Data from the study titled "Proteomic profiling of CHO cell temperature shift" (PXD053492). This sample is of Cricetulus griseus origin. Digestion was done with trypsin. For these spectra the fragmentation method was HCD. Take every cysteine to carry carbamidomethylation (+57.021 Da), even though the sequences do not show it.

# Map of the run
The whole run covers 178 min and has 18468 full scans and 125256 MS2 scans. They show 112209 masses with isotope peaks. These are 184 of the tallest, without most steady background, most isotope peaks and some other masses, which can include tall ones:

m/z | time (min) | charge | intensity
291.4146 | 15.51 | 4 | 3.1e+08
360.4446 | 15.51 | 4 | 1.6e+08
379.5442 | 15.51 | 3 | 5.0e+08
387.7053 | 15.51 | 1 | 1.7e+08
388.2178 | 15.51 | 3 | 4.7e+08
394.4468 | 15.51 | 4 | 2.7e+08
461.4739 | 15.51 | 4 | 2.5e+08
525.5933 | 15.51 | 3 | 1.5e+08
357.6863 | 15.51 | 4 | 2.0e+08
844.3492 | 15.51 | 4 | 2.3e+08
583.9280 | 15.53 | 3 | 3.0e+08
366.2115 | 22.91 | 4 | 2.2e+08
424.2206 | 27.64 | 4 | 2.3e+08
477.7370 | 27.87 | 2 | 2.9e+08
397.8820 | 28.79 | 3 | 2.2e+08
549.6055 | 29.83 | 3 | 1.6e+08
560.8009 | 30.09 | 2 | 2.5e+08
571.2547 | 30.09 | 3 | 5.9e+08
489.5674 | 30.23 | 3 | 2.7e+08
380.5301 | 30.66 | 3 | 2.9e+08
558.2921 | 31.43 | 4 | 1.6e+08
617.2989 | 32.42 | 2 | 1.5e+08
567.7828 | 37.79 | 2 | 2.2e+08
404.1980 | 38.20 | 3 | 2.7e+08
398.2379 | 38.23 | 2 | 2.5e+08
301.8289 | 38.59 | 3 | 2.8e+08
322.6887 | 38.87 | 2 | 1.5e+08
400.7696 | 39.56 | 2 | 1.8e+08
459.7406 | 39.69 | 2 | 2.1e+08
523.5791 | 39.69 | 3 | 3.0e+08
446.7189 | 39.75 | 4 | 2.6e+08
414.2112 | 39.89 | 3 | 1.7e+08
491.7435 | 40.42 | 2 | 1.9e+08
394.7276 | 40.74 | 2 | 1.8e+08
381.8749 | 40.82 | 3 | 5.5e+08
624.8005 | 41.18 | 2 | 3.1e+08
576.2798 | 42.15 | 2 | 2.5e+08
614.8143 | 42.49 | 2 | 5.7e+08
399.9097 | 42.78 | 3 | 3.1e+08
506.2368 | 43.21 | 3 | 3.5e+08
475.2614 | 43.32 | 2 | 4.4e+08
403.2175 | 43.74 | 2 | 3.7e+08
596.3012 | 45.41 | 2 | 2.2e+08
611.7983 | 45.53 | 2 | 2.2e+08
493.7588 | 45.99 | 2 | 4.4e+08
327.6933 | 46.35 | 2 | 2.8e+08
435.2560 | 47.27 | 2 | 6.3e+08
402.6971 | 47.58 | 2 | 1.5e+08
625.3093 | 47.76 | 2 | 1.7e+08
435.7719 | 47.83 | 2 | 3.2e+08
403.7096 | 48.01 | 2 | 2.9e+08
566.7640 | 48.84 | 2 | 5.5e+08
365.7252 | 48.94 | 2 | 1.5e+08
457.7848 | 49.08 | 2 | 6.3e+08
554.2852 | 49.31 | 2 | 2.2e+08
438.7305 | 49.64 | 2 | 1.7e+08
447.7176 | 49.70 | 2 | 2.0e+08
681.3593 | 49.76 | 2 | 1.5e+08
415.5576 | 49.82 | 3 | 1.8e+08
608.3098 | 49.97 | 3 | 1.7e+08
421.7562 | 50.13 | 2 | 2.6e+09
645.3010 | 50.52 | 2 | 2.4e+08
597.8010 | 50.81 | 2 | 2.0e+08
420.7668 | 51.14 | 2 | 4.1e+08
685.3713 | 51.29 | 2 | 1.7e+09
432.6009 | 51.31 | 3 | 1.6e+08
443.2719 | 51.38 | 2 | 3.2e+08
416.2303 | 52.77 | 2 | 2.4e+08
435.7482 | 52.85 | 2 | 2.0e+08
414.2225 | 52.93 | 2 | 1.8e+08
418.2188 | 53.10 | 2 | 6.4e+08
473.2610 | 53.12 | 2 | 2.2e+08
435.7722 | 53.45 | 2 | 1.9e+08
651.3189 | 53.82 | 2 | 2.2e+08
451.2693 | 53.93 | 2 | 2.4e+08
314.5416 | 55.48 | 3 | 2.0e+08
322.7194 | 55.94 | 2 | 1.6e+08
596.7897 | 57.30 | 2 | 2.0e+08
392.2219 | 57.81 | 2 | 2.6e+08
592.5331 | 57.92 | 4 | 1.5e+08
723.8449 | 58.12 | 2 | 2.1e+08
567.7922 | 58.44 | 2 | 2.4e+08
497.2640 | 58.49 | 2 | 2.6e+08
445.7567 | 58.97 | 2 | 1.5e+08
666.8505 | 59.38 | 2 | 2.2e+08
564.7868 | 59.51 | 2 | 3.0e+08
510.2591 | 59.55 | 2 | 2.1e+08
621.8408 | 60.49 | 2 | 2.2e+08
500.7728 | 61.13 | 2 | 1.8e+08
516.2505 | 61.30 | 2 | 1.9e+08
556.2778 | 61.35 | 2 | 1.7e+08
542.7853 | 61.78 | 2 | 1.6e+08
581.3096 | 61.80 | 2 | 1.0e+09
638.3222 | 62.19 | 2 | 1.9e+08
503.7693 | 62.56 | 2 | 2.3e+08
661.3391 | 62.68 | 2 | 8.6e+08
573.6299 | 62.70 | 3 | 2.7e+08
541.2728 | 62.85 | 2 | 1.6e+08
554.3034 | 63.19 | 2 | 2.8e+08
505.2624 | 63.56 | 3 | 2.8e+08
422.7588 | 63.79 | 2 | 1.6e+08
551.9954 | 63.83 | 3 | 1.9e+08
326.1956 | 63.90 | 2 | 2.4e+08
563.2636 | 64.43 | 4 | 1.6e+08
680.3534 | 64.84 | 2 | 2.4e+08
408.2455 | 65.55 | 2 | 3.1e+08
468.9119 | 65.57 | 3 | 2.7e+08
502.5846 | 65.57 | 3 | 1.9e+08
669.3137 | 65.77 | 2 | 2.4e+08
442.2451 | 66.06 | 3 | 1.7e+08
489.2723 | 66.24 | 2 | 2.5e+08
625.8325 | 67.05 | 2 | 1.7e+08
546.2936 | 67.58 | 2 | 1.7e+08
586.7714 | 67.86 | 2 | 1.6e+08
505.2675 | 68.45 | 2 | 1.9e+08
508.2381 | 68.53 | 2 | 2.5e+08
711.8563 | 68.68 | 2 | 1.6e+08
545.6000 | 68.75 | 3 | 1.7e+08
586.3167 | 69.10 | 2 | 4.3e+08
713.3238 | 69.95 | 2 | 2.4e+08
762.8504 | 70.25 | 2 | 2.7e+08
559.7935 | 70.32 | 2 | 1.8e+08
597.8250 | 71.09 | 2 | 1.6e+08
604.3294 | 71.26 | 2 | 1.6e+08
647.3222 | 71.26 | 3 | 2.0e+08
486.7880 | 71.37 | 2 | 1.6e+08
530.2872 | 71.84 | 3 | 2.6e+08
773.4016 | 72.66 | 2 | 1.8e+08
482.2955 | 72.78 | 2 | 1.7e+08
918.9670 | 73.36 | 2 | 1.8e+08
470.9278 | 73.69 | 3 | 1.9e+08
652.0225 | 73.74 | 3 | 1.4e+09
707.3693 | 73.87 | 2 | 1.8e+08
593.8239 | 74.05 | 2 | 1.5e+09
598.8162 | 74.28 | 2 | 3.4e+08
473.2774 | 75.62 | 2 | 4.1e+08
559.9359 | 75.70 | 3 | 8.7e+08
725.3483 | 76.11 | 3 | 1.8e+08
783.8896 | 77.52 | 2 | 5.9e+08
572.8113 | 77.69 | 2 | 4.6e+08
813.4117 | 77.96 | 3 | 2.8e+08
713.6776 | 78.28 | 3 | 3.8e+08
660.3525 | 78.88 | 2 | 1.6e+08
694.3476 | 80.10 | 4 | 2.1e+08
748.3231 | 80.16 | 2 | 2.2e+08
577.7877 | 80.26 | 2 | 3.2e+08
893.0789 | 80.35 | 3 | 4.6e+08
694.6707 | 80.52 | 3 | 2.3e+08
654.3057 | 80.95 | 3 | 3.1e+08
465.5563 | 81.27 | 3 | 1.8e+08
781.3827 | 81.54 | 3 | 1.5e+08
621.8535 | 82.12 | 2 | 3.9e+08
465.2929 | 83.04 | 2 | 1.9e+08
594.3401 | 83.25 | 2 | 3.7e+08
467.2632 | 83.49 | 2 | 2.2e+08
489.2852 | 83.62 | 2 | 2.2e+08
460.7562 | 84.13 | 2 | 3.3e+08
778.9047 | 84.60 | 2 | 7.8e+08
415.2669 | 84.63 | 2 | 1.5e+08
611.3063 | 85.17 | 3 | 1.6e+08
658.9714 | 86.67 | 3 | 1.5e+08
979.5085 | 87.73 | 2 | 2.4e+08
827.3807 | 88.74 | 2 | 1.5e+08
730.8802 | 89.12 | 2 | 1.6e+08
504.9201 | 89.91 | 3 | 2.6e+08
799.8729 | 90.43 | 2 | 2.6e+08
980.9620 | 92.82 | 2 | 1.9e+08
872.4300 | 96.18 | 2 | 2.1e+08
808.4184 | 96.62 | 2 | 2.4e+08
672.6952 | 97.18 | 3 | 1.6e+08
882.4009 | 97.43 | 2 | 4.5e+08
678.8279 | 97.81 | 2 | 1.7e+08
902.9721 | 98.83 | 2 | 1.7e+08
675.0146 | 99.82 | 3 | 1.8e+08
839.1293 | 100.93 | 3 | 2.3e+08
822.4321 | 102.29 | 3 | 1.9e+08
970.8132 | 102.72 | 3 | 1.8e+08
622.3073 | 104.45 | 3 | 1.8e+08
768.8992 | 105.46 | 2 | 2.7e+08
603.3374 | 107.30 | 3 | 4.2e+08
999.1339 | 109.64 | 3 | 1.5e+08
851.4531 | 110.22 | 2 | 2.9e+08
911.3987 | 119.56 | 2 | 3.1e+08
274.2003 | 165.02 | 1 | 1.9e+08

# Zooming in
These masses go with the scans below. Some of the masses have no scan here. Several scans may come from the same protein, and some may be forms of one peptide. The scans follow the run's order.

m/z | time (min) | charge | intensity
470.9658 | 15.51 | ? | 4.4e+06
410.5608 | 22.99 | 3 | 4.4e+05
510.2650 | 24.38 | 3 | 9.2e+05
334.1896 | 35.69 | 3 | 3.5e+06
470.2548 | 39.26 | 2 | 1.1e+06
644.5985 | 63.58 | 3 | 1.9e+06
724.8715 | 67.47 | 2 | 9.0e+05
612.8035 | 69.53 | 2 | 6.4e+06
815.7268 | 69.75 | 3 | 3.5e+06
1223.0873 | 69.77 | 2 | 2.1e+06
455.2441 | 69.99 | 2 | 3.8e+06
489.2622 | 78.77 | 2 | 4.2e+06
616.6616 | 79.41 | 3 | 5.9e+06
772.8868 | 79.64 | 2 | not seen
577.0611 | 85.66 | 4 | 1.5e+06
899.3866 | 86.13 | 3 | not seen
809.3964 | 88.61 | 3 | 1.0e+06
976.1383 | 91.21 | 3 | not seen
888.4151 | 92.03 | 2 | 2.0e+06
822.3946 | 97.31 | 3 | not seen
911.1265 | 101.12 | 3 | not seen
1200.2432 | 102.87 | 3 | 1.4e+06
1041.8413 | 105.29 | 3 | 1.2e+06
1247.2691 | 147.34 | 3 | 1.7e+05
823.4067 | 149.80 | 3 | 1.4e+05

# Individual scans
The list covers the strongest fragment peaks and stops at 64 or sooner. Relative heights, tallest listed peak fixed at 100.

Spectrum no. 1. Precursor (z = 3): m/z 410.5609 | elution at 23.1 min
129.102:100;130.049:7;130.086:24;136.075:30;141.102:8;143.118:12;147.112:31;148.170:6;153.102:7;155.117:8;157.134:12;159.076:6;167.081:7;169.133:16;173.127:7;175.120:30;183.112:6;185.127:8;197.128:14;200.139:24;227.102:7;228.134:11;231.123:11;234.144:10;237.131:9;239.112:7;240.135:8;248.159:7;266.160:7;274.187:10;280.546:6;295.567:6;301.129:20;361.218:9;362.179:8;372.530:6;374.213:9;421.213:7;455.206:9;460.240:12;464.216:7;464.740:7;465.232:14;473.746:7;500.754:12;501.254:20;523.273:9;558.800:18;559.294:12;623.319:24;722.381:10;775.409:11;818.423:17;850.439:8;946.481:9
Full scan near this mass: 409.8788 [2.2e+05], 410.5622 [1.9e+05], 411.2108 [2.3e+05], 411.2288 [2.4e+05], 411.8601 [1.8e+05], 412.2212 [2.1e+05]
Likeliest peptide: IAVQTEKPESK [very strong, 99%]
From: Inactive tyrosine-protein kinase PEAK1 (Peak1, A0A9J7FWT7)
Fragment ions: y1-H2O (129.102) | y1-NH3 (130.086) | y1 (147.112) | a2 (157.134) | b2 (185.127) | y2 (234.144) | y4 (460.240) | y8-H2O++ (464.740) | y8-NH3++ (465.232) | y8++ (473.746) | y9++ (523.273) | y10++ (558.800) | y7 (818.423) | y8 (946.481)

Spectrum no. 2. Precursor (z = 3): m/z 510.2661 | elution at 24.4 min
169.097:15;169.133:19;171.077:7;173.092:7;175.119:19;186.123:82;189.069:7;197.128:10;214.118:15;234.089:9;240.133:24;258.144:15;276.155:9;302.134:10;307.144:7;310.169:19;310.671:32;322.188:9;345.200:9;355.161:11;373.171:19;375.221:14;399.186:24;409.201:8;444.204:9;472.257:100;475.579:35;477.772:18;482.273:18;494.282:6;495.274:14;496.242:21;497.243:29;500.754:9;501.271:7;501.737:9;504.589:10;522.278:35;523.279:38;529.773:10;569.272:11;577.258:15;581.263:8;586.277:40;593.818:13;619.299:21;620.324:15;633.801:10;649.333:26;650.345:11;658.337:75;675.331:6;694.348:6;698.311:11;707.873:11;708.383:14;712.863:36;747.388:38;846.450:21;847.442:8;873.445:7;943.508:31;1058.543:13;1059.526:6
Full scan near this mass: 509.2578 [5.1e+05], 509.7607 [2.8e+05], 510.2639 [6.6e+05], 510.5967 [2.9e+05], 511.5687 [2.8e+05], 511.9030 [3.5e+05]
Likeliest peptide: NVEKDPVKEDVEK [very strong, 99%]
From: Probable global transcription activator SNF2L2 isoform X7 (LOC100770307, A0A9J7JJ57)
Fragment ions: int(PV-CO) (169.133) | a2 (186.123) | int(PV) (197.128) | b2 (214.118) | y2-H2O (258.144) | y2 (276.155) | int(EKD-H2O) (355.161) | int(EKD) (373.171) | y3 (375.221) | y8++ (472.257) | precursor-NH3+++ (504.589) | y9++ (529.773) | b10-NH3++ (569.272) | b5 (586.277) | y10++ (593.818) | y5 (619.299) | y11-H2O++ (649.333) | y11++ (658.337) | y12++ (707.873) | y6 (747.388) | y7 (846.450) | y8 (943.508) | y9 (1058.543)

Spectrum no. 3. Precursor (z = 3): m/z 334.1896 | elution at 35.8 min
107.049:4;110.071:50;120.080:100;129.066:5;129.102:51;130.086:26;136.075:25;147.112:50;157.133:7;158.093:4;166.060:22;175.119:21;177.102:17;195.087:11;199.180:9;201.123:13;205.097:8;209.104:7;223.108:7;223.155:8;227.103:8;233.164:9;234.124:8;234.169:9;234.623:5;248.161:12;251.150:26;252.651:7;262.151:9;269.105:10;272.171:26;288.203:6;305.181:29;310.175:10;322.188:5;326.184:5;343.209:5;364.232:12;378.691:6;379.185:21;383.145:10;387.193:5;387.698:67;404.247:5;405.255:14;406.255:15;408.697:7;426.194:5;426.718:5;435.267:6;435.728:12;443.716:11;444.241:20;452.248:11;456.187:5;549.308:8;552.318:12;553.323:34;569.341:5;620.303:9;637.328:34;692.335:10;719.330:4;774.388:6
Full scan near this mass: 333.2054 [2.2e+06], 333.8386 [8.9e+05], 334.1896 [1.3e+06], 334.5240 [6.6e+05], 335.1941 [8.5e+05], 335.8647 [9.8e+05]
Likeliest peptide: LIHANFGTK [very strong, 99%]
From: Transferrin receptor protein 1 (TFRC, Q07891)
Fragment ions: H immonium (110.071) | F immonium (120.080) | y1-H2O (129.102) | y1-NH3 (130.086) | y1 (147.112) | int(FG-CO) (177.102) | a2 (199.180) | int(FG) (205.097) | int(HA) (209.104) | int(IH-CO) (223.155) | y2 (248.161) | int(IH) (251.150) | y3 (305.181) | int(IHA) (322.188) | b3 (364.232) | y7-H2O++ (378.691) | y7-NH3++ (379.185) | y7++ (387.698) | b4 (435.267) | y8-NH3++ (435.728) | y8++ (444.241) | y4 (452.248) | b5 (549.308) | y6-NH3 (620.303) | y6 (637.328) | y7 (774.388)

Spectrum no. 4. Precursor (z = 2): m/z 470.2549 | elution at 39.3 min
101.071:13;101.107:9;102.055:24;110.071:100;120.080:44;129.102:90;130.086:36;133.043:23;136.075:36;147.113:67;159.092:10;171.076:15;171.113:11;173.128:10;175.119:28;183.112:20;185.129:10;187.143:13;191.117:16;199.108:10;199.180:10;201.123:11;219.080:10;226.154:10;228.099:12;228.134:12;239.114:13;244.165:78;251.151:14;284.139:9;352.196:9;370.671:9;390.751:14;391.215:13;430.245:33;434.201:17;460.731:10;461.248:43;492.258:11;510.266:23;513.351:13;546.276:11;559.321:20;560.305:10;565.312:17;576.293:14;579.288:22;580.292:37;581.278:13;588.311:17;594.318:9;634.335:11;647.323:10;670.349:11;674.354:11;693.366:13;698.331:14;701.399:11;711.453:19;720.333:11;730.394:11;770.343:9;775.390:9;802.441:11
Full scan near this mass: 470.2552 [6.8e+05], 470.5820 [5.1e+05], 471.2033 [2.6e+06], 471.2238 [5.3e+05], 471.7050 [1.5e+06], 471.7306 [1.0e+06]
Likeliest peptide: HTSALPWK [strong, 95%]
From: Proteasome assembly chaperone 2 (Psmg2, A0A9J7JG55)
Fragment ions: K immonium (101.107) | H immonium (110.071) | y1-H2O (129.102) | y1-NH3 (130.086) | y1 (147.113) | W immonium (159.092) | b2 (239.114) | y3 (430.245) | precursor-H2O++ (461.248) | b5-H2O (492.258) | b5 (510.266) | y6 (701.399) | b7-H2O (775.390) | y7 (802.441)

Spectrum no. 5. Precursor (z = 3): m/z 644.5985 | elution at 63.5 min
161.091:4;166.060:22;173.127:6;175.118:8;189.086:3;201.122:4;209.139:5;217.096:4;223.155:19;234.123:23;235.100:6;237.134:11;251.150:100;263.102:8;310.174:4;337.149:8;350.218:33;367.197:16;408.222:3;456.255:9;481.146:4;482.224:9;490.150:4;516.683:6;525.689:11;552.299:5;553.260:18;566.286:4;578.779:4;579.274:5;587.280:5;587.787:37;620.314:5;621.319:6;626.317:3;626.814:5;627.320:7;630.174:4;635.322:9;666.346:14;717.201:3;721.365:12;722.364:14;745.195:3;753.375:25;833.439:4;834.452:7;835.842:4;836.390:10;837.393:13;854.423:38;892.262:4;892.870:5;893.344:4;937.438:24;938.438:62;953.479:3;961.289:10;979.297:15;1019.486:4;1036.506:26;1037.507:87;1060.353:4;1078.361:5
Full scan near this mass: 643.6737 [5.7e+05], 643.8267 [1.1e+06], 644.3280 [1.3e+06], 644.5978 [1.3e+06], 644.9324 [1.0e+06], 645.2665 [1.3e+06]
Likeliest peptide: FDGCHCDSVTSLADGYK [very strong, 99%]
From: Alpha-galactosidase (Gla, A0A8C2QMJ7)
Fragment ions: b2 (263.102) | y2 (310.174) | y3 (367.197) | b8-H2O++ (481.146) | y4 (482.224) | b8++ (490.150) | y5 (553.260) | y6 (666.346) | y7 (753.375) | y8-NH3 (837.393) | y8 (854.423) | b7 (892.262) | y16++ (892.870) | b16++ (893.344) | y9 (953.479) | b8-H2O (961.289) | b8 (979.297) | b9-H2O (1060.353) | b9 (1078.361)

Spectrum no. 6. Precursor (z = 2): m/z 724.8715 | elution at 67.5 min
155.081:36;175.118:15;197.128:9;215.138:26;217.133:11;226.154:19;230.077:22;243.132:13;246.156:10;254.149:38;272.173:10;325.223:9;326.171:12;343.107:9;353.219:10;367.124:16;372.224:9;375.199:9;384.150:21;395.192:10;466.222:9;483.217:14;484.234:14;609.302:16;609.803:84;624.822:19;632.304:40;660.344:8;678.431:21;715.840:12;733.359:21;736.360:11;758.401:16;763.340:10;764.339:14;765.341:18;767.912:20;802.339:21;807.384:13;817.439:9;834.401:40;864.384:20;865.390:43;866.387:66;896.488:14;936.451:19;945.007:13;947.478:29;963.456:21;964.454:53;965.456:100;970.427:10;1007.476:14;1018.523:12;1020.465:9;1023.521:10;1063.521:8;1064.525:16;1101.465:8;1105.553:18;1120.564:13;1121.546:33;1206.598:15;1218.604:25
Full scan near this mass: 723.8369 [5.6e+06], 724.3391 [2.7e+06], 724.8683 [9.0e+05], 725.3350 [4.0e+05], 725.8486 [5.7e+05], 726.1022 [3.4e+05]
Likeliest peptide: ELTSALTTPEMQK [strong, 90%]
From: Homologous-pairing protein 2 homolog (Psmc3ip, G3HLX7)
Fragment ions: a2 (215.138) | b2 (243.132) | b3-H2O (326.171) | b5-H2O (484.234) | y5 (632.304) | y12++ (660.344) | y6 (733.359) | b8 (817.439) | y7 (834.401) | y8 (947.478) | y9 (1018.523) | y10 (1105.553) | y11 (1206.598)

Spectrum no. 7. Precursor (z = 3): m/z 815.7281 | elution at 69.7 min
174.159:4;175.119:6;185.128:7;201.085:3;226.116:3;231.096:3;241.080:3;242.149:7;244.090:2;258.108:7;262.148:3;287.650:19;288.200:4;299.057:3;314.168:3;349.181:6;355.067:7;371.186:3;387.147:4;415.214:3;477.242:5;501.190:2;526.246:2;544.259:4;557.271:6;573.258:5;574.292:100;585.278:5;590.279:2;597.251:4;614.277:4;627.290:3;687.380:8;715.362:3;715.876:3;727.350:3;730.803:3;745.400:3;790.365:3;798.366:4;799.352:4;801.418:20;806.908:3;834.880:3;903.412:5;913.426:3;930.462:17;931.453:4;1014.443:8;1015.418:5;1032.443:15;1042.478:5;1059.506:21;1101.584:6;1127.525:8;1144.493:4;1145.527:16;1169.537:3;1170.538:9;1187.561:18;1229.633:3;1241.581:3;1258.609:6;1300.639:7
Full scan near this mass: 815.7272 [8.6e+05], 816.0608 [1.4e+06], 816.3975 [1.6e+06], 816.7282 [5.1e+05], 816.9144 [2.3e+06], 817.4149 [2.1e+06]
Likeliest peptide: LAETETGNSEIIQEENIPQSSR [very strong, 99%]
From: Transferrin receptor protein 1 (TFRC, Q07891)
Fragment ions: y1 (175.119) | b2 (185.128) | int(AE) (201.085) | int(PQ) (226.116) | int(ET) (231.096) | int(IQ) (242.149) | int(EN) (244.090) | int(QE) (258.108) | y2 (262.148) | y5++ (287.650) | b3 (314.168) | y3 (349.181) | int(QEE) (387.147) | b4 (415.214) | y4 (477.242) | int(QEEN) (501.190) | b5-H2O (526.246) | b5 (544.259) | y5-NH3 (557.271) | y5 (574.292) | y10-H2O++ (585.278) | b6-H2O (627.290) | y6 (687.380) | b8-H2O (798.366) | b8-NH3 (799.352) | y7 (801.418) | b9 (903.412) | y8-NH3 (913.426) | y8 (930.462) | b10-H2O (1014.443) | b10-NH3 (1015.418) | b10 (1032.443) | y9-NH3 (1042.478) | y9 (1059.506) | b11-H2O (1127.525) | b11 (1145.527) | y10-H2O (1169.537) | y10-NH3 (1170.538) | y10 (1187.561) | b12-NH3 (1241.581) | b12 (1258.609) | y11 (1300.639)

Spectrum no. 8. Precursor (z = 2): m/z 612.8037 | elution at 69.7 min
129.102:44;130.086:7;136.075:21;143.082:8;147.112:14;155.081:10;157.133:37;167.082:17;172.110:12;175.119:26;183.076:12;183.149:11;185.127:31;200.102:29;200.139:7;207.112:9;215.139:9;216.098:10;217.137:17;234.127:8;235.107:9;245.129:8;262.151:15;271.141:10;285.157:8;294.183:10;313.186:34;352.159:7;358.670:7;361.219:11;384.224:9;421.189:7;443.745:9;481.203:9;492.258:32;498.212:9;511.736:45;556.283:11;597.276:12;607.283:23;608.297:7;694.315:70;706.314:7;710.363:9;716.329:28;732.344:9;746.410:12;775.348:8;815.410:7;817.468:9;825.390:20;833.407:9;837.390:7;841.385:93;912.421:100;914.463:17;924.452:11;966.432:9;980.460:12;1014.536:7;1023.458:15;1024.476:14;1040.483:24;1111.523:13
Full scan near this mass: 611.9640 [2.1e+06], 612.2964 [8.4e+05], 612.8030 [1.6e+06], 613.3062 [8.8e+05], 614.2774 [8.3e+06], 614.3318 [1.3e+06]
Likeliest peptide: LAQAFSDMVSR [very strong, 99%]
From: Transferrin receptor protein 1 (TFRC, Q07891)
Fragment ions: a2 (157.133) | y1 (175.119) | b2 (185.127) | int(AQ) (200.102) | int(FS-CO) (207.112) | int(FS) (235.107) | y2-NH3 (245.129) | y2 (262.151) | int(AQA) (271.141) | b3 (313.186) | y3 (361.219) | b4 (384.224) | y7++ (421.189) | y4 (492.258) | y9-H2O++ (511.736) | y5 (607.283) | y6 (694.315) | b7-NH3 (716.329) | y7 (841.385) | y8 (912.421) | y9-NH3 (1023.458) | y9 (1040.483) | y10 (1111.523)

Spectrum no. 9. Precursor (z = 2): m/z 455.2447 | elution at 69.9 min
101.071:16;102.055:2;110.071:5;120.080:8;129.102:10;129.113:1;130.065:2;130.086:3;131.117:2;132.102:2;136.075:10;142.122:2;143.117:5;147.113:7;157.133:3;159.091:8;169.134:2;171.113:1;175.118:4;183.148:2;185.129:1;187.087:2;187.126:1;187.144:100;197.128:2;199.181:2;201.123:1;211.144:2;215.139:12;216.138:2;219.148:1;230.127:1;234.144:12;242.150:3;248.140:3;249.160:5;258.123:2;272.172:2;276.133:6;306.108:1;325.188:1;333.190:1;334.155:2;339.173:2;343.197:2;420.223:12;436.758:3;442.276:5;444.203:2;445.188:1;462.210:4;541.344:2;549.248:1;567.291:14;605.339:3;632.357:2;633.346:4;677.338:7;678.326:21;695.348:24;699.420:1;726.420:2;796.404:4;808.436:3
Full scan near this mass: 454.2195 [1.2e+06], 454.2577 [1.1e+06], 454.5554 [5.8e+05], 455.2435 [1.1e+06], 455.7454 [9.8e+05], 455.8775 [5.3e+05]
Likeliest peptide: TLQFWSK [very strong, 99%]
From: Isoleucine--tRNA ligase, cytoplasmic (Iars1, G3HP24)
Fragment ions: Q immonium (101.071) | F immonium (120.080) | y1-H2O (129.102) | y1-NH3 (130.086) | y1 (147.113) | W immonium (159.091) | a2 (187.144) | b2-H2O (197.128) | b2 (215.139) | y2 (234.144) | int(LQ) (242.150) | int(QF-CO) (248.140) | int(QF) (276.133) | b3-H2O (325.188) | int(FW) (334.155) | y5-H2O++ (339.173) | b3 (343.197) | y3 (420.223) | int(QFW) (462.210) | int(QFWS) (549.248) | y4 (567.291) | y5-H2O (677.338) | y5-NH3 (678.326) | y5 (695.348) | y6 (808.436)

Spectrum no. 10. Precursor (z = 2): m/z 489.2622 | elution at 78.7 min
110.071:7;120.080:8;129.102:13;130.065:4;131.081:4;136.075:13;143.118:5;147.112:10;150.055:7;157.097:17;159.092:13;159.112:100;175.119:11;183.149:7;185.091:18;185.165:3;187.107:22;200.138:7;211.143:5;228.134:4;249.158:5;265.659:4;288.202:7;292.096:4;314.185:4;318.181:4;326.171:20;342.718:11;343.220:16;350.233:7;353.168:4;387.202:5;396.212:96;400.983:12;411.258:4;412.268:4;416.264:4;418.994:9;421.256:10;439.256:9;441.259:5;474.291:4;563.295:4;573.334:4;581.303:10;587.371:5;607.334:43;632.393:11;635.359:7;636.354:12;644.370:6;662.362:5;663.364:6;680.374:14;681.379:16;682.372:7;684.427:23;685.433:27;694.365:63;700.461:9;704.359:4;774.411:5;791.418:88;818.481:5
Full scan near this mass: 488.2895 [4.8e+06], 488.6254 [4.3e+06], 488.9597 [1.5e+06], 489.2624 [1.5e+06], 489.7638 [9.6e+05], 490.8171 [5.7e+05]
Likeliest peptide: SVPSWFVR [very strong, 99%]
From: Isoleucine--tRNA ligase, cytoplasmic (Iars1, G3HP24)
Fragment ions: F immonium (120.080) | int(PS-CO) (157.097) | W immonium (159.092) | a2 (159.112) | y1 (175.119) | int(PS) (185.091) | b2 (187.107) | y6++ (396.212) | y3 (421.256) | y4 (607.334) | y5 (694.365) | y6 (791.418)

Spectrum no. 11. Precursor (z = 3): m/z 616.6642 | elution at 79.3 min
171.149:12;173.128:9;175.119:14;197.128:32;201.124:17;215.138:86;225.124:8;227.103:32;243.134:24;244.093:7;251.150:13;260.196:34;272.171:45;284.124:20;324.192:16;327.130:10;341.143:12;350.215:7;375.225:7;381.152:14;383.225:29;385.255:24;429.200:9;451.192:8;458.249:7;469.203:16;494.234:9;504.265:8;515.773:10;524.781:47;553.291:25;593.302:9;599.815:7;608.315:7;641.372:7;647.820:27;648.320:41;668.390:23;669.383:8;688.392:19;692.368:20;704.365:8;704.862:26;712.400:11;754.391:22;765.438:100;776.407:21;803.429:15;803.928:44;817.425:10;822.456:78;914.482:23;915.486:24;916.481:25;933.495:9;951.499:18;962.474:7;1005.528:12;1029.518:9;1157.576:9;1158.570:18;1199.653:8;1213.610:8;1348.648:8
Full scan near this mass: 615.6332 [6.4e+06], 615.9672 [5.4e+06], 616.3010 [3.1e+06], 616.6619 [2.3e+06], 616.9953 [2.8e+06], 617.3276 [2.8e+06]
Likeliest peptide: EIVVIHQDPEALEDIK [very strong, 99%]
From: Isoleucine--tRNA ligase, cytoplasmic (Iars1, G3HP24)
Fragment ions: a2 (215.138) | b2-H2O (225.124) | b2 (243.134) | y2 (260.196) | b3-H2O (324.192) | int(QDP) (341.143) | y3 (375.225) | int(HQD) (381.152) | int(ALED) (429.200) | int(IHQD) (494.234) | y4 (504.265) | y11++ (647.820) | y11++ isotope (648.320) | y6 (688.392) | y12++ (704.365) | y14++ (803.429) | y7 (817.425) | y8 (914.482) | y8 isotope (915.486) | b8-H2O (916.481) | y9 (1029.518) | y10 (1157.576) | b11-H2O (1213.610)

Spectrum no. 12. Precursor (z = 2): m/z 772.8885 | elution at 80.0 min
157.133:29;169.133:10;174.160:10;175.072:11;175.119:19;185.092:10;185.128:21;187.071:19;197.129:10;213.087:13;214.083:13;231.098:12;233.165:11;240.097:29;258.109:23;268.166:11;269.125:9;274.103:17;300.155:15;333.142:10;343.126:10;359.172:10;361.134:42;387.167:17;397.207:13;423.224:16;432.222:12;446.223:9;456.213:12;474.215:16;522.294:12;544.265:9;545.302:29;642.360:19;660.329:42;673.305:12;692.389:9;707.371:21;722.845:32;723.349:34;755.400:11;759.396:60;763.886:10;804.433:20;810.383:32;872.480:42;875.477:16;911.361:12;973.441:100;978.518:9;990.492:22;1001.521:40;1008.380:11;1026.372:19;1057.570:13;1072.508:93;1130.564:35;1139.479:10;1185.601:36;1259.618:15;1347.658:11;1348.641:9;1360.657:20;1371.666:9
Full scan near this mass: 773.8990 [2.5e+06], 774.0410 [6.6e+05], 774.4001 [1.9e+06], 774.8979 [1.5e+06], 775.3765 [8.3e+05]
Likeliest peptide: ALTEEEIVDLQER [very strong, 99%]
From: AP-1 complex-associated regulatory protein isoform X3 (LOC100758150, A0A8C2LCA2)
Fragment ions: a2 (157.133) | y1 (175.119) | b2 (185.128) | b3-H2O (268.166) | b4-H2O (397.207) | y3 (432.222) | b5 (544.265) | y4 (545.302) | y5 (660.329) | b6 (673.305) | y6 (759.396) | precursor-H2O++ (763.886) | y7 (872.480) | y8 (1001.521) | y9 (1130.564) | y10 (1259.618) | y11 (1360.657)

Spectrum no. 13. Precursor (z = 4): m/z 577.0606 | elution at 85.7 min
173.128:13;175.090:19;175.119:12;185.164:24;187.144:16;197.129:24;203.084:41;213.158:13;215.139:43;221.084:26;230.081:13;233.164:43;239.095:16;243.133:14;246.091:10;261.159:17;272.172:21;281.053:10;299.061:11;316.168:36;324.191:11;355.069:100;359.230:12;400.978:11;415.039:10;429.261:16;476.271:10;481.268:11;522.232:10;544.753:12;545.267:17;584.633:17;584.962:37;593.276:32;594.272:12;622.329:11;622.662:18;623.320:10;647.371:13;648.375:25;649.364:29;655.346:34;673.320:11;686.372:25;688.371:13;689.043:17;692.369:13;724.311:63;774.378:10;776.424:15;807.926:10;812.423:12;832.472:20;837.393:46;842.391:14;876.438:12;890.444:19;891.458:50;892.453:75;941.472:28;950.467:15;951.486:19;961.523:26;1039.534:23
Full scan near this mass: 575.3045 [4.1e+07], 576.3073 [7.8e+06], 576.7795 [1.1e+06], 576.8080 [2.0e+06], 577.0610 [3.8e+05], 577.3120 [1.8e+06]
Against scan 11, this peptide measures about 457.24 Da heavier. Shared peaks include that scan's b2. Moved by the same mass, divided by the ion's charge: scan 11's y3 to 832.472 (y7 here), y4 to 961.523 (y8 here), y11++ to 876.438 (y15++ here).
Likeliest peptide: EIVVIHQDPEALEDIKSLEK [very strong, 99%]
From: Isoleucine--tRNA ligase, cytoplasmic (Iars1, G3HP24)
Fragment ions: a2 (215.139) | b2 (243.133) | b3-H2O (324.191) | y6++ (359.230) | y4 (476.271) | y8++ (481.268) | y15+++ (584.633) | y16+++ (622.329) | y16+++ isotope (622.662) | y17+++ (655.346) | y12++ (686.372) | y18+++ (688.371) | y14++ (807.926) | y7 (832.472) | y15++ (876.438) | y8 (961.523)
Probably mixed in: MALLMAEMSR (2+), giving y1 (175.119) | b2 (203.084) | b3 (316.168) | y4 (522.232) | y6 (724.311) | y7 (837.393)

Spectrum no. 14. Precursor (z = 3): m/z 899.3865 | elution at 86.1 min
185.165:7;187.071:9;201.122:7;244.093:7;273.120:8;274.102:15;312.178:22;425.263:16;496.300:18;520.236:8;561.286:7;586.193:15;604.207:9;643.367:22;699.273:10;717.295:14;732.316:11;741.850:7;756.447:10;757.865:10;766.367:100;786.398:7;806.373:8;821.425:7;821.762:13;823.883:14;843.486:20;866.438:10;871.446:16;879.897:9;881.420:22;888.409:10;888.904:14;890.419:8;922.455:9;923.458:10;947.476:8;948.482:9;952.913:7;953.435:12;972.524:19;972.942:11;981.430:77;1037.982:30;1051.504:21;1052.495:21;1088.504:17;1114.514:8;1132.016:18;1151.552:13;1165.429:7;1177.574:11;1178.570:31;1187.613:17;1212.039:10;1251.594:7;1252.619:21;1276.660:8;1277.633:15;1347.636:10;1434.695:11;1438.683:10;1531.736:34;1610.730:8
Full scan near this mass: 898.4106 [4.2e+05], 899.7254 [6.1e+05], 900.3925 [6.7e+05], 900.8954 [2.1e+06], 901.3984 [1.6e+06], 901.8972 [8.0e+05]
Likeliest peptide: DGTCSTLGEEDPSCSQESLFALHR [very strong, 99%]
From: Thioredoxin domain-containing protein 15 isoform X2 (Txndc15, A0A9J7FSC5)
Fragment ions: int(GE) (187.071) | int(SL) (201.122) | b3 (274.102) | y2 (312.178) | y3 (425.263) | y4 (496.300) | b6-H2O (604.207) | y5 (643.367) | b7-H2O (717.295) | y6 (756.447) | y13-NH3++ (757.865) | y13++ (766.367) | y14++ (823.883) | y7 (843.486) | y15-NH3++ (879.897) | y15++ (888.409) | y15++ isotope (888.904) | y16++ (952.913) | y8 (972.524) | y17++ (981.430) | y18++ (1037.982) | y19++ (1088.504) | y20++ (1132.016) | b11 (1165.429) | y10 (1187.613) | y21++ (1212.039) | y11 (1347.636) | y12 (1434.695) | y13 (1531.736)
Probably mixed in: GADYLVTEVENGGSLGSK (2+), giving b3 (244.093) | b5 (520.236) | y10 (947.476) | y12 (1177.574)

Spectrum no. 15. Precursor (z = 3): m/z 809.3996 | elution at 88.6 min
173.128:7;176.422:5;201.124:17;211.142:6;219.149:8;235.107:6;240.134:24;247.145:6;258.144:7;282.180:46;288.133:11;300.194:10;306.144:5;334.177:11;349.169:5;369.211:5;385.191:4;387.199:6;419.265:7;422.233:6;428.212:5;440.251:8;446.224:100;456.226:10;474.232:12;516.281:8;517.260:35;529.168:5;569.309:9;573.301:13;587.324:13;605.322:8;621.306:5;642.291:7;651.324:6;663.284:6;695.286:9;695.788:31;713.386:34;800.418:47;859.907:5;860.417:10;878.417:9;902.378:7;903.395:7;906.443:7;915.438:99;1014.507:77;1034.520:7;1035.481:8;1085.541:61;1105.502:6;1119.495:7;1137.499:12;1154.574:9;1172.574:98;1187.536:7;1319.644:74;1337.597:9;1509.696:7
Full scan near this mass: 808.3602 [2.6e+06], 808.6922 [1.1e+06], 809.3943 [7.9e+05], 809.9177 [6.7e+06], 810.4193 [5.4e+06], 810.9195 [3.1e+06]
Likeliest peptide: none found
Seems to contain ions of: LSVFSAVDSPVAPSDK (2+), giving b2 (201.124) | b3 (300.194) | y3 (349.169) | y4 (446.224) | y5 (517.260) | y7 (713.386) | y8 (800.418) | y9 (915.438) | y10 (1014.507) | y11 (1085.541) | y12 (1172.574) | y13 (1319.644)

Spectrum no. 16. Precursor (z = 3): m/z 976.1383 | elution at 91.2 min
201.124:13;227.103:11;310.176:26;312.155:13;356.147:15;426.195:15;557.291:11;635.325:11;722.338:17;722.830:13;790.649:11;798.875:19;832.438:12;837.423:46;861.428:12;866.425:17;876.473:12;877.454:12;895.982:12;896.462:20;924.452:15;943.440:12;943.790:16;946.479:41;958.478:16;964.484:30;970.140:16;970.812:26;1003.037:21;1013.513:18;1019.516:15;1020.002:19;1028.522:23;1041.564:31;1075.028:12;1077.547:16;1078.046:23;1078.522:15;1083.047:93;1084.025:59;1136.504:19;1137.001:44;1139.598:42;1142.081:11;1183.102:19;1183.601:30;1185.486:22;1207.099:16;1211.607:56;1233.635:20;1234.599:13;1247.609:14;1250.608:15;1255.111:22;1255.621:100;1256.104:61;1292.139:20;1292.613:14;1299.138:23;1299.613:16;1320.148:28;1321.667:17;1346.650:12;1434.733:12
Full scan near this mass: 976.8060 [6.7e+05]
Likeliest peptide: VGMGCGSICITQEVLACGRPQATAVYK [strong, 90%]
From: Inosine-5'-monophosphate dehydrogenase 2 (IMPDH2, P12269)
Fragment ions: y2 (310.176) | y16++ (895.982) | y17++ (946.479) | precursor-H2O+++ (970.140) | y18++ (1003.037) | y19++ (1083.047) | b11 (1136.504) | y20++ (1139.598) | y21++ (1183.102) | y21++ isotope (1183.601) | y22++ (1211.607) | y11 (1250.608) | y24++ (1320.148) | y12 (1321.667) | y13 (1434.733)

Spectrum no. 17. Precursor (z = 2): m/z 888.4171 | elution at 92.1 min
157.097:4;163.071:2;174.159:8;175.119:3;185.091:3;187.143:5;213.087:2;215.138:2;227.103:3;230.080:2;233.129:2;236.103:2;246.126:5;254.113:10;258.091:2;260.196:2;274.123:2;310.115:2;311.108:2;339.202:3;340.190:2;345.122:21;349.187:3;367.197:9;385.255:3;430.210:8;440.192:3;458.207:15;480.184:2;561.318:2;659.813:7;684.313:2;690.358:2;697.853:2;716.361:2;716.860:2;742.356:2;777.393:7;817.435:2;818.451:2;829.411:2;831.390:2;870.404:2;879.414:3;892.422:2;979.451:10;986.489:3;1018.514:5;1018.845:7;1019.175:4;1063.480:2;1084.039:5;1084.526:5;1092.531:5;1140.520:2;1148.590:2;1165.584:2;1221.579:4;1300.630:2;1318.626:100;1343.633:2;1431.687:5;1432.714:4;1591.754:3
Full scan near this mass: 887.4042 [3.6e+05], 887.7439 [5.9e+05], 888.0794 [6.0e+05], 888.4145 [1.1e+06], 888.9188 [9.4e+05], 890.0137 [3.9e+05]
Likeliest peptide: SPCIPEISDSEICIR [very strong, 99%]
From: Proteasome assembly chaperone 2 (Psmg2, A0A9J7JG55)
Fragment ions: a2 (157.097) | y1 (175.119) | b2 (185.091) | int(PE) (227.103) | int(CI-CO) (246.126) | int(PC) (258.091) | int(CI) (274.123) | b3 (345.122) | a4 (430.210) | b4-H2O (440.192) | b4 (458.207) | y4 (561.318) | y11++ (659.813) | b6 (684.313) | y5 (690.358) | y12++ (716.361) | y12++ isotope (716.860) | y6 (777.393) | precursor-H2O++ (879.414) | y7 (892.422) | y8 (979.451) | y9 (1092.531) | y10 (1221.579) | y11-H2O (1300.630) | y11 (1318.626) | y12 (1431.687) | y13 (1591.754)

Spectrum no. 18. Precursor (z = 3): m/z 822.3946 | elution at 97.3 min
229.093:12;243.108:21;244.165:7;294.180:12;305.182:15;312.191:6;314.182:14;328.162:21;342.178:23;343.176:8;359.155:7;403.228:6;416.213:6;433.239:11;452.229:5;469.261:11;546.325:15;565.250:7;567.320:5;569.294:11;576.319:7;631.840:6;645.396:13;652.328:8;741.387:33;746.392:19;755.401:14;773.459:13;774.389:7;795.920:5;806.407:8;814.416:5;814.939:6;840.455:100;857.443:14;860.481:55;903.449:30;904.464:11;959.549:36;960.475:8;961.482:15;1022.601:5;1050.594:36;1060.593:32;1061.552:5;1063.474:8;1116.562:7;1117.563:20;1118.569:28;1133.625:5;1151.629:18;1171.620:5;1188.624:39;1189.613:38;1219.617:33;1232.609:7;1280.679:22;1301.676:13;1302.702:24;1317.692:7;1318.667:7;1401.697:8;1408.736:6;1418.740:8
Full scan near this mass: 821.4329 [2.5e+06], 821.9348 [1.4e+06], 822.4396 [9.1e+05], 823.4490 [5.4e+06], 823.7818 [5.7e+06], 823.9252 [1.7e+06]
Likeliest peptide: AIQESLLTTMEGQCPGALSESSR [weak, 60%]
From: Ankyrin repeat domain-containing protein 13A (H671_4g13280, A0A061I0U5), if the peptide is right
Fragment ions: y9++ (452.229) | y5 (565.250) | y8 (806.407) | y9 (903.449) | y10 (1063.474)

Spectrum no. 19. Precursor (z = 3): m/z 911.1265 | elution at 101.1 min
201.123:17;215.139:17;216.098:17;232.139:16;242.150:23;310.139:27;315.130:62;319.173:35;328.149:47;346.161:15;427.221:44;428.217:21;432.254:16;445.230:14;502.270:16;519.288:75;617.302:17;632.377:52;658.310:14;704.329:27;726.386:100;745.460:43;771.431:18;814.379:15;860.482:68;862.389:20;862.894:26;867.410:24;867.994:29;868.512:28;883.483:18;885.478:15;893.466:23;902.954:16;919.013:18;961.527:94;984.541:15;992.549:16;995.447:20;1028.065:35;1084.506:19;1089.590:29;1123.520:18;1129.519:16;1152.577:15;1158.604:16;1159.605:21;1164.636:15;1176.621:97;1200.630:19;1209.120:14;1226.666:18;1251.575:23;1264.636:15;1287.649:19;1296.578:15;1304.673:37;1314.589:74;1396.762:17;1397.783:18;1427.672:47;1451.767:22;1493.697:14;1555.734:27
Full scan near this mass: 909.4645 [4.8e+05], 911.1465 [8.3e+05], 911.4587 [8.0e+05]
Likeliest peptide: NAELSVFHGETEIQSQTDLLSLSGR [strong, 90%]
From: Isoleucine--tRNA ligase, cytoplasmic (Iars1, G3HP24)
Fragment ions: int(LS) (201.123) | int(QS) (216.098) | y2 (232.139) | int(IQ) (242.150) | b3 (315.130) | y3 (319.173) | b4 (428.217) | y4 (432.254) | y5-NH3 (502.270) | y5 (519.288) | y6 (632.377) | y7 (745.460) | y8 (860.482) | y9 (961.527) | b10 (1084.506) | y10 (1089.590) | y21++ (1152.577) | y11-H2O (1158.604) | y11-NH3 (1159.605) | y11 (1176.621) | y22++ (1209.120) | y23-H2O++ (1264.636) | y12-NH3 (1287.649) | b12-H2O (1296.578) | y12 (1304.673) | b12 (1314.589) | b13 (1427.672) | b14 (1555.734)

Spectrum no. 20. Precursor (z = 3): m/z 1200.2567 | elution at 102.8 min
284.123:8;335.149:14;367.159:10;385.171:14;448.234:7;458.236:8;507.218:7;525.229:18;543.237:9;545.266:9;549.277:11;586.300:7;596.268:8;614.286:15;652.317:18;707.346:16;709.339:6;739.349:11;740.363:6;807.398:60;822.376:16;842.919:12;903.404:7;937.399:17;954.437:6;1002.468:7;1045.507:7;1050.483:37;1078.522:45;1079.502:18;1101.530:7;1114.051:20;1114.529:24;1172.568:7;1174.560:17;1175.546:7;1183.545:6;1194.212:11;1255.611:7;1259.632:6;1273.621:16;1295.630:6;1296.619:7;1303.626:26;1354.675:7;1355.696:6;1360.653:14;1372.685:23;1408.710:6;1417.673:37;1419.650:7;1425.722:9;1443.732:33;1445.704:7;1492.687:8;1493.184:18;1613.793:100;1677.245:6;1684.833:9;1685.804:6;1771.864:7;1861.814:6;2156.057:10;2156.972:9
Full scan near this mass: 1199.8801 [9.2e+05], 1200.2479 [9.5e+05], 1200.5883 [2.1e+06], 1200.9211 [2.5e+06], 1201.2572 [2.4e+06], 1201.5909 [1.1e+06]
Likeliest peptide: LASPSGSTSSGLEVVAPEGTSAPVGGPGVLDDSATICR [strong, 90%]
From: Transcription intermediary factor 1-beta (Trim28, A0A9J7GN51)
Fragment ions: int(PEG) (284.123) | y2 (335.149) | int(PEGT) (385.171) | y3 (448.234) | int(PEGTSA) (543.237) | y4 (549.277) | y12++ (652.317) | y6 (707.346) | y14++ (709.339) | y16++ (807.398) | y7 (822.376) | y17++ (842.919) | y8 (937.399) | b12 (1045.507) | y9 (1050.483) | y22++ (1078.522) | y23++ (1114.051) | b13 (1174.560) | b14-H2O (1255.611) | b14 (1273.621) | y12 (1303.626) | b15-H2O (1354.675) | y13 (1360.653) | b15 (1372.685) | y14 (1417.673) | b16-H2O (1425.722) | b16 (1443.732) | y16 (1613.793) | y17 (1684.833) | y18 (1771.864) | y22 (2156.057)
Probably mixed in: FLSEHPGGEEVLLEQAGADATESFEDVGHSPDAR (3+), giving y4 (458.236) | y5 (545.266) | y7 (739.349) | b12 (1295.630) | b13 (1408.710)

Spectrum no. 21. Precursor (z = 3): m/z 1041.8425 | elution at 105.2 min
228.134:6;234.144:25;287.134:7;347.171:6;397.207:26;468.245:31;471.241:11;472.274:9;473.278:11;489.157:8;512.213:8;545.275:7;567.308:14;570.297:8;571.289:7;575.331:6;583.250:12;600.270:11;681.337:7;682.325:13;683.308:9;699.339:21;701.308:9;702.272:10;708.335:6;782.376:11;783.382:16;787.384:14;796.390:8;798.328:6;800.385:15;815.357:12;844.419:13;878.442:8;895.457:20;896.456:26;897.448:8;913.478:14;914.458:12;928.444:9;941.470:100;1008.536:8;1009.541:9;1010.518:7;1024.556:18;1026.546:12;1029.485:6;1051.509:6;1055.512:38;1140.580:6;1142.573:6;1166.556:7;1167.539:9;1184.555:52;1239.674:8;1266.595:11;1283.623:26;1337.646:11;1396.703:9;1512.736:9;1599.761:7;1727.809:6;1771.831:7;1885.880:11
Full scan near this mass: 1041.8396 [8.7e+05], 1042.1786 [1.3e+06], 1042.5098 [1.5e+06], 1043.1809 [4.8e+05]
Likeliest peptide: GSAAQNAVTIINVNGDSDLVENPGGYVAYSK [very strong, 99%]
From: Transferrin receptor protein 1 (TFRC, Q07891)
Fragment ions: int(IN) (228.134) | y2 (234.144) | b4 (287.134) | y3 (397.207) | y4 (468.245) | y9++ (471.241) | b6-NH3 (512.213) | y5 (567.308) | b7-NH3 (583.250) | b7 (600.270) | b8-H2O (681.337) | b8 (699.339) | b9-H2O (782.376) | y7 (787.384) | b9 (800.385) | y8 (844.419) | b10-H2O (895.457) | b10-NH3 (896.456) | b10 (913.478) | y9 (941.470) | b11-H2O (1008.536) | b11-NH3 (1009.541) | b11 (1026.546) | y10 (1055.512) | b12 (1140.580) | y11-H2O (1166.556) | y11-NH3 (1167.539) | y11 (1184.555) | b13 (1239.674) | y12-NH3 (1266.595) | y12 (1283.623) | y13 (1396.703) | b18 (1727.809)

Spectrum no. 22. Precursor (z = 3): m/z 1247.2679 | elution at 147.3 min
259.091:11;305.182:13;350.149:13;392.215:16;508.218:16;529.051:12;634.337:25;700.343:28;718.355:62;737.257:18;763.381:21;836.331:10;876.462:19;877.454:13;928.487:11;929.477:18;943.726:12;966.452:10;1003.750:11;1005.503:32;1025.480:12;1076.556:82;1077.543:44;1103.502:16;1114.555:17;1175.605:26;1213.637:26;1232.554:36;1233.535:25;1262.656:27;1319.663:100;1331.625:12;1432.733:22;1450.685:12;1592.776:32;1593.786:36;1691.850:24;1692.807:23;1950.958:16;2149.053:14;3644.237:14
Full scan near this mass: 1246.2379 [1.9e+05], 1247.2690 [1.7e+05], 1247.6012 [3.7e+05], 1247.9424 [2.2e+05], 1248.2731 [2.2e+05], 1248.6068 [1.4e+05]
Likeliest peptide: YWGTPIPLWVSEDFEEVVCIGSVAELEELSGTK [very strong, 99%]
From: Isoleucine--tRNA ligase, cytoplasmic (Iars1, G3HP24)
Fragment ions: int(EE) (259.091) | y3 (305.182) | b2 (350.149) | y4 (392.215) | b4 (508.218) | y6 (634.337) | b6-H2O (700.343) | b6 (718.355) | y7 (763.381) | y8 (876.462) | b8 (928.487) | y9 (1005.503) | y10 (1076.556) | b9 (1114.555) | y11 (1175.605) | b10 (1213.637) | y12 (1262.656) | y13 (1319.663) | y14 (1432.733) | y15 (1592.776) | y15 isotope (1593.786) | y16 (1691.850)

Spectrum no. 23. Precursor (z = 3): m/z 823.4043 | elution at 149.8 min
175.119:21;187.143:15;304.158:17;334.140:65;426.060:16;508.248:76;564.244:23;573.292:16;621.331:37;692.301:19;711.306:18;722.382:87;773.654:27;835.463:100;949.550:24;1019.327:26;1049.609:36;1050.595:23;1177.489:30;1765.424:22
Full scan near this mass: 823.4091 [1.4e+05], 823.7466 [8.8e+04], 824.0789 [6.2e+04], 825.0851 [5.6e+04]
Likeliest peptide: AFDMVQDPMAALETLLTLGFER [very strong, 99%]
From: ABC-type glutathione-S-conjugate transporter (I79_021144, G3IBW1)
Fragment ions: y1 (175.119) | y2 (304.158) | b3 (334.140) | y4 (508.248) | b5 (564.244) | y5 (621.331) | b6 (692.301) | y6 (722.382) | y7 (835.463) | y9 (1049.609) | b11 (1177.489)

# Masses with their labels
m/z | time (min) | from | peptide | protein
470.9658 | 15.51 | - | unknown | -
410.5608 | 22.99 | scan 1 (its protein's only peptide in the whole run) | IAVQTEKPESK | Peak1 (rests on one peptide)
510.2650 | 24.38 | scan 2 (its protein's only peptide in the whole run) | NVEKDPVKEDVEK | Probable global transcription activator SNF2L2 isoform X7 (A0A9J7JJ57) (rests on one peptide)
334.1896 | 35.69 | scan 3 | LIHANFGTK | TFRC
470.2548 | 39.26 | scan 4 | HTSALPWK | Psmg2
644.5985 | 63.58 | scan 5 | FDGCHCDSVTSLADGYK | Gla
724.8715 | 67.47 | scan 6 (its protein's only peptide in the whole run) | ELTSALTTPEMQK | Psmc3ip (rests on one peptide)
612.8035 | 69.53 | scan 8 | LAQAFSDMVSR | TFRC
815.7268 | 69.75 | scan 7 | LAETETGNSEIIQEENIPQSSR | TFRC
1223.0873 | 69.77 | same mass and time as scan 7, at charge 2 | LAETETGNSEIIQEENIPQSSR | TFRC
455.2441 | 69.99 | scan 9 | TLQFWSK | Iars1
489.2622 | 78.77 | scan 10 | SVPSWFVR | Iars1
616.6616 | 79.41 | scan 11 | EIVVIHQDPEALEDIK | Iars1
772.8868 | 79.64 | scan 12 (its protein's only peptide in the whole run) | ALTEEEIVDLQER | AP-1 complex-associated regulatory protein isoform X3 (A0A8C2LCA2) (rests on one peptide)
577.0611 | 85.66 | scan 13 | EIVVIHQDPEALEDIKSLEK | Iars1
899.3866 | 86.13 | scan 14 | DGTCSTLGEEDPSCSQESLFALHR | Txndc15
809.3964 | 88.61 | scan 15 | unknown | -
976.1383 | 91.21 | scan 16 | VGMGCGSICITQEVLACGRPQATAVYK | IMPDH2
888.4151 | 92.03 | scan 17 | SPCIPEISDSEICIR | Psmg2
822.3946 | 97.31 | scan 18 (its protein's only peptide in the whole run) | AIQESLLTTMEGQCPGALSESSR (uncertain) | Ankyrin repeat domain-containing protein 13A (A0A061I0U5), if the peptide is right (rests on one peptide)
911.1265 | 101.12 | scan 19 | NAELSVFHGETEIQSQTDLLSLSGR | Iars1
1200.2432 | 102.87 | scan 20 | LASPSGSTSSGLEVVAPEGTSAPVGGPGVLDDSATICR | Trim28
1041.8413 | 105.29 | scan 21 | GSAAQNAVTIINVNGDSDLVENPGGYVAYSK | TFRC
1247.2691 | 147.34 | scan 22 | YWGTPIPLWVSEDFEEVVCIGSVAELEELSGTK | Iars1
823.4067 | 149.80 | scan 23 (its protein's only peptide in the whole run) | AFDMVQDPMAALETLLTLGFER | ABC-type glutathione-S-conjugate transporter (G3IBW1) (rests on one peptide)

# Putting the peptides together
- Scans 3, 7, 8 and 21: 4 peptides of Transferrin receptor protein 1 (TFRC, Q07891). These scans cover residues 100-121, 191-221, 229-237 and 426-436 of its 757 residues.
- Scans 4 and 17: 2 peptides of Proteasome assembly chaperone 2 (Psmg2, A0A9J7JG55). These scans cover residues 166-180 and 238-245 of its 263 residues.
- Scans 9, 10, 11, 13, 19 and 22: 6 peptides of Isoleucine--tRNA ligase, cytoplasmic (Iars1, G3HP24). These scans cover residues 18-24, 411-418, 462-494, 849-868 and 1126-1150 of its 1262 residues.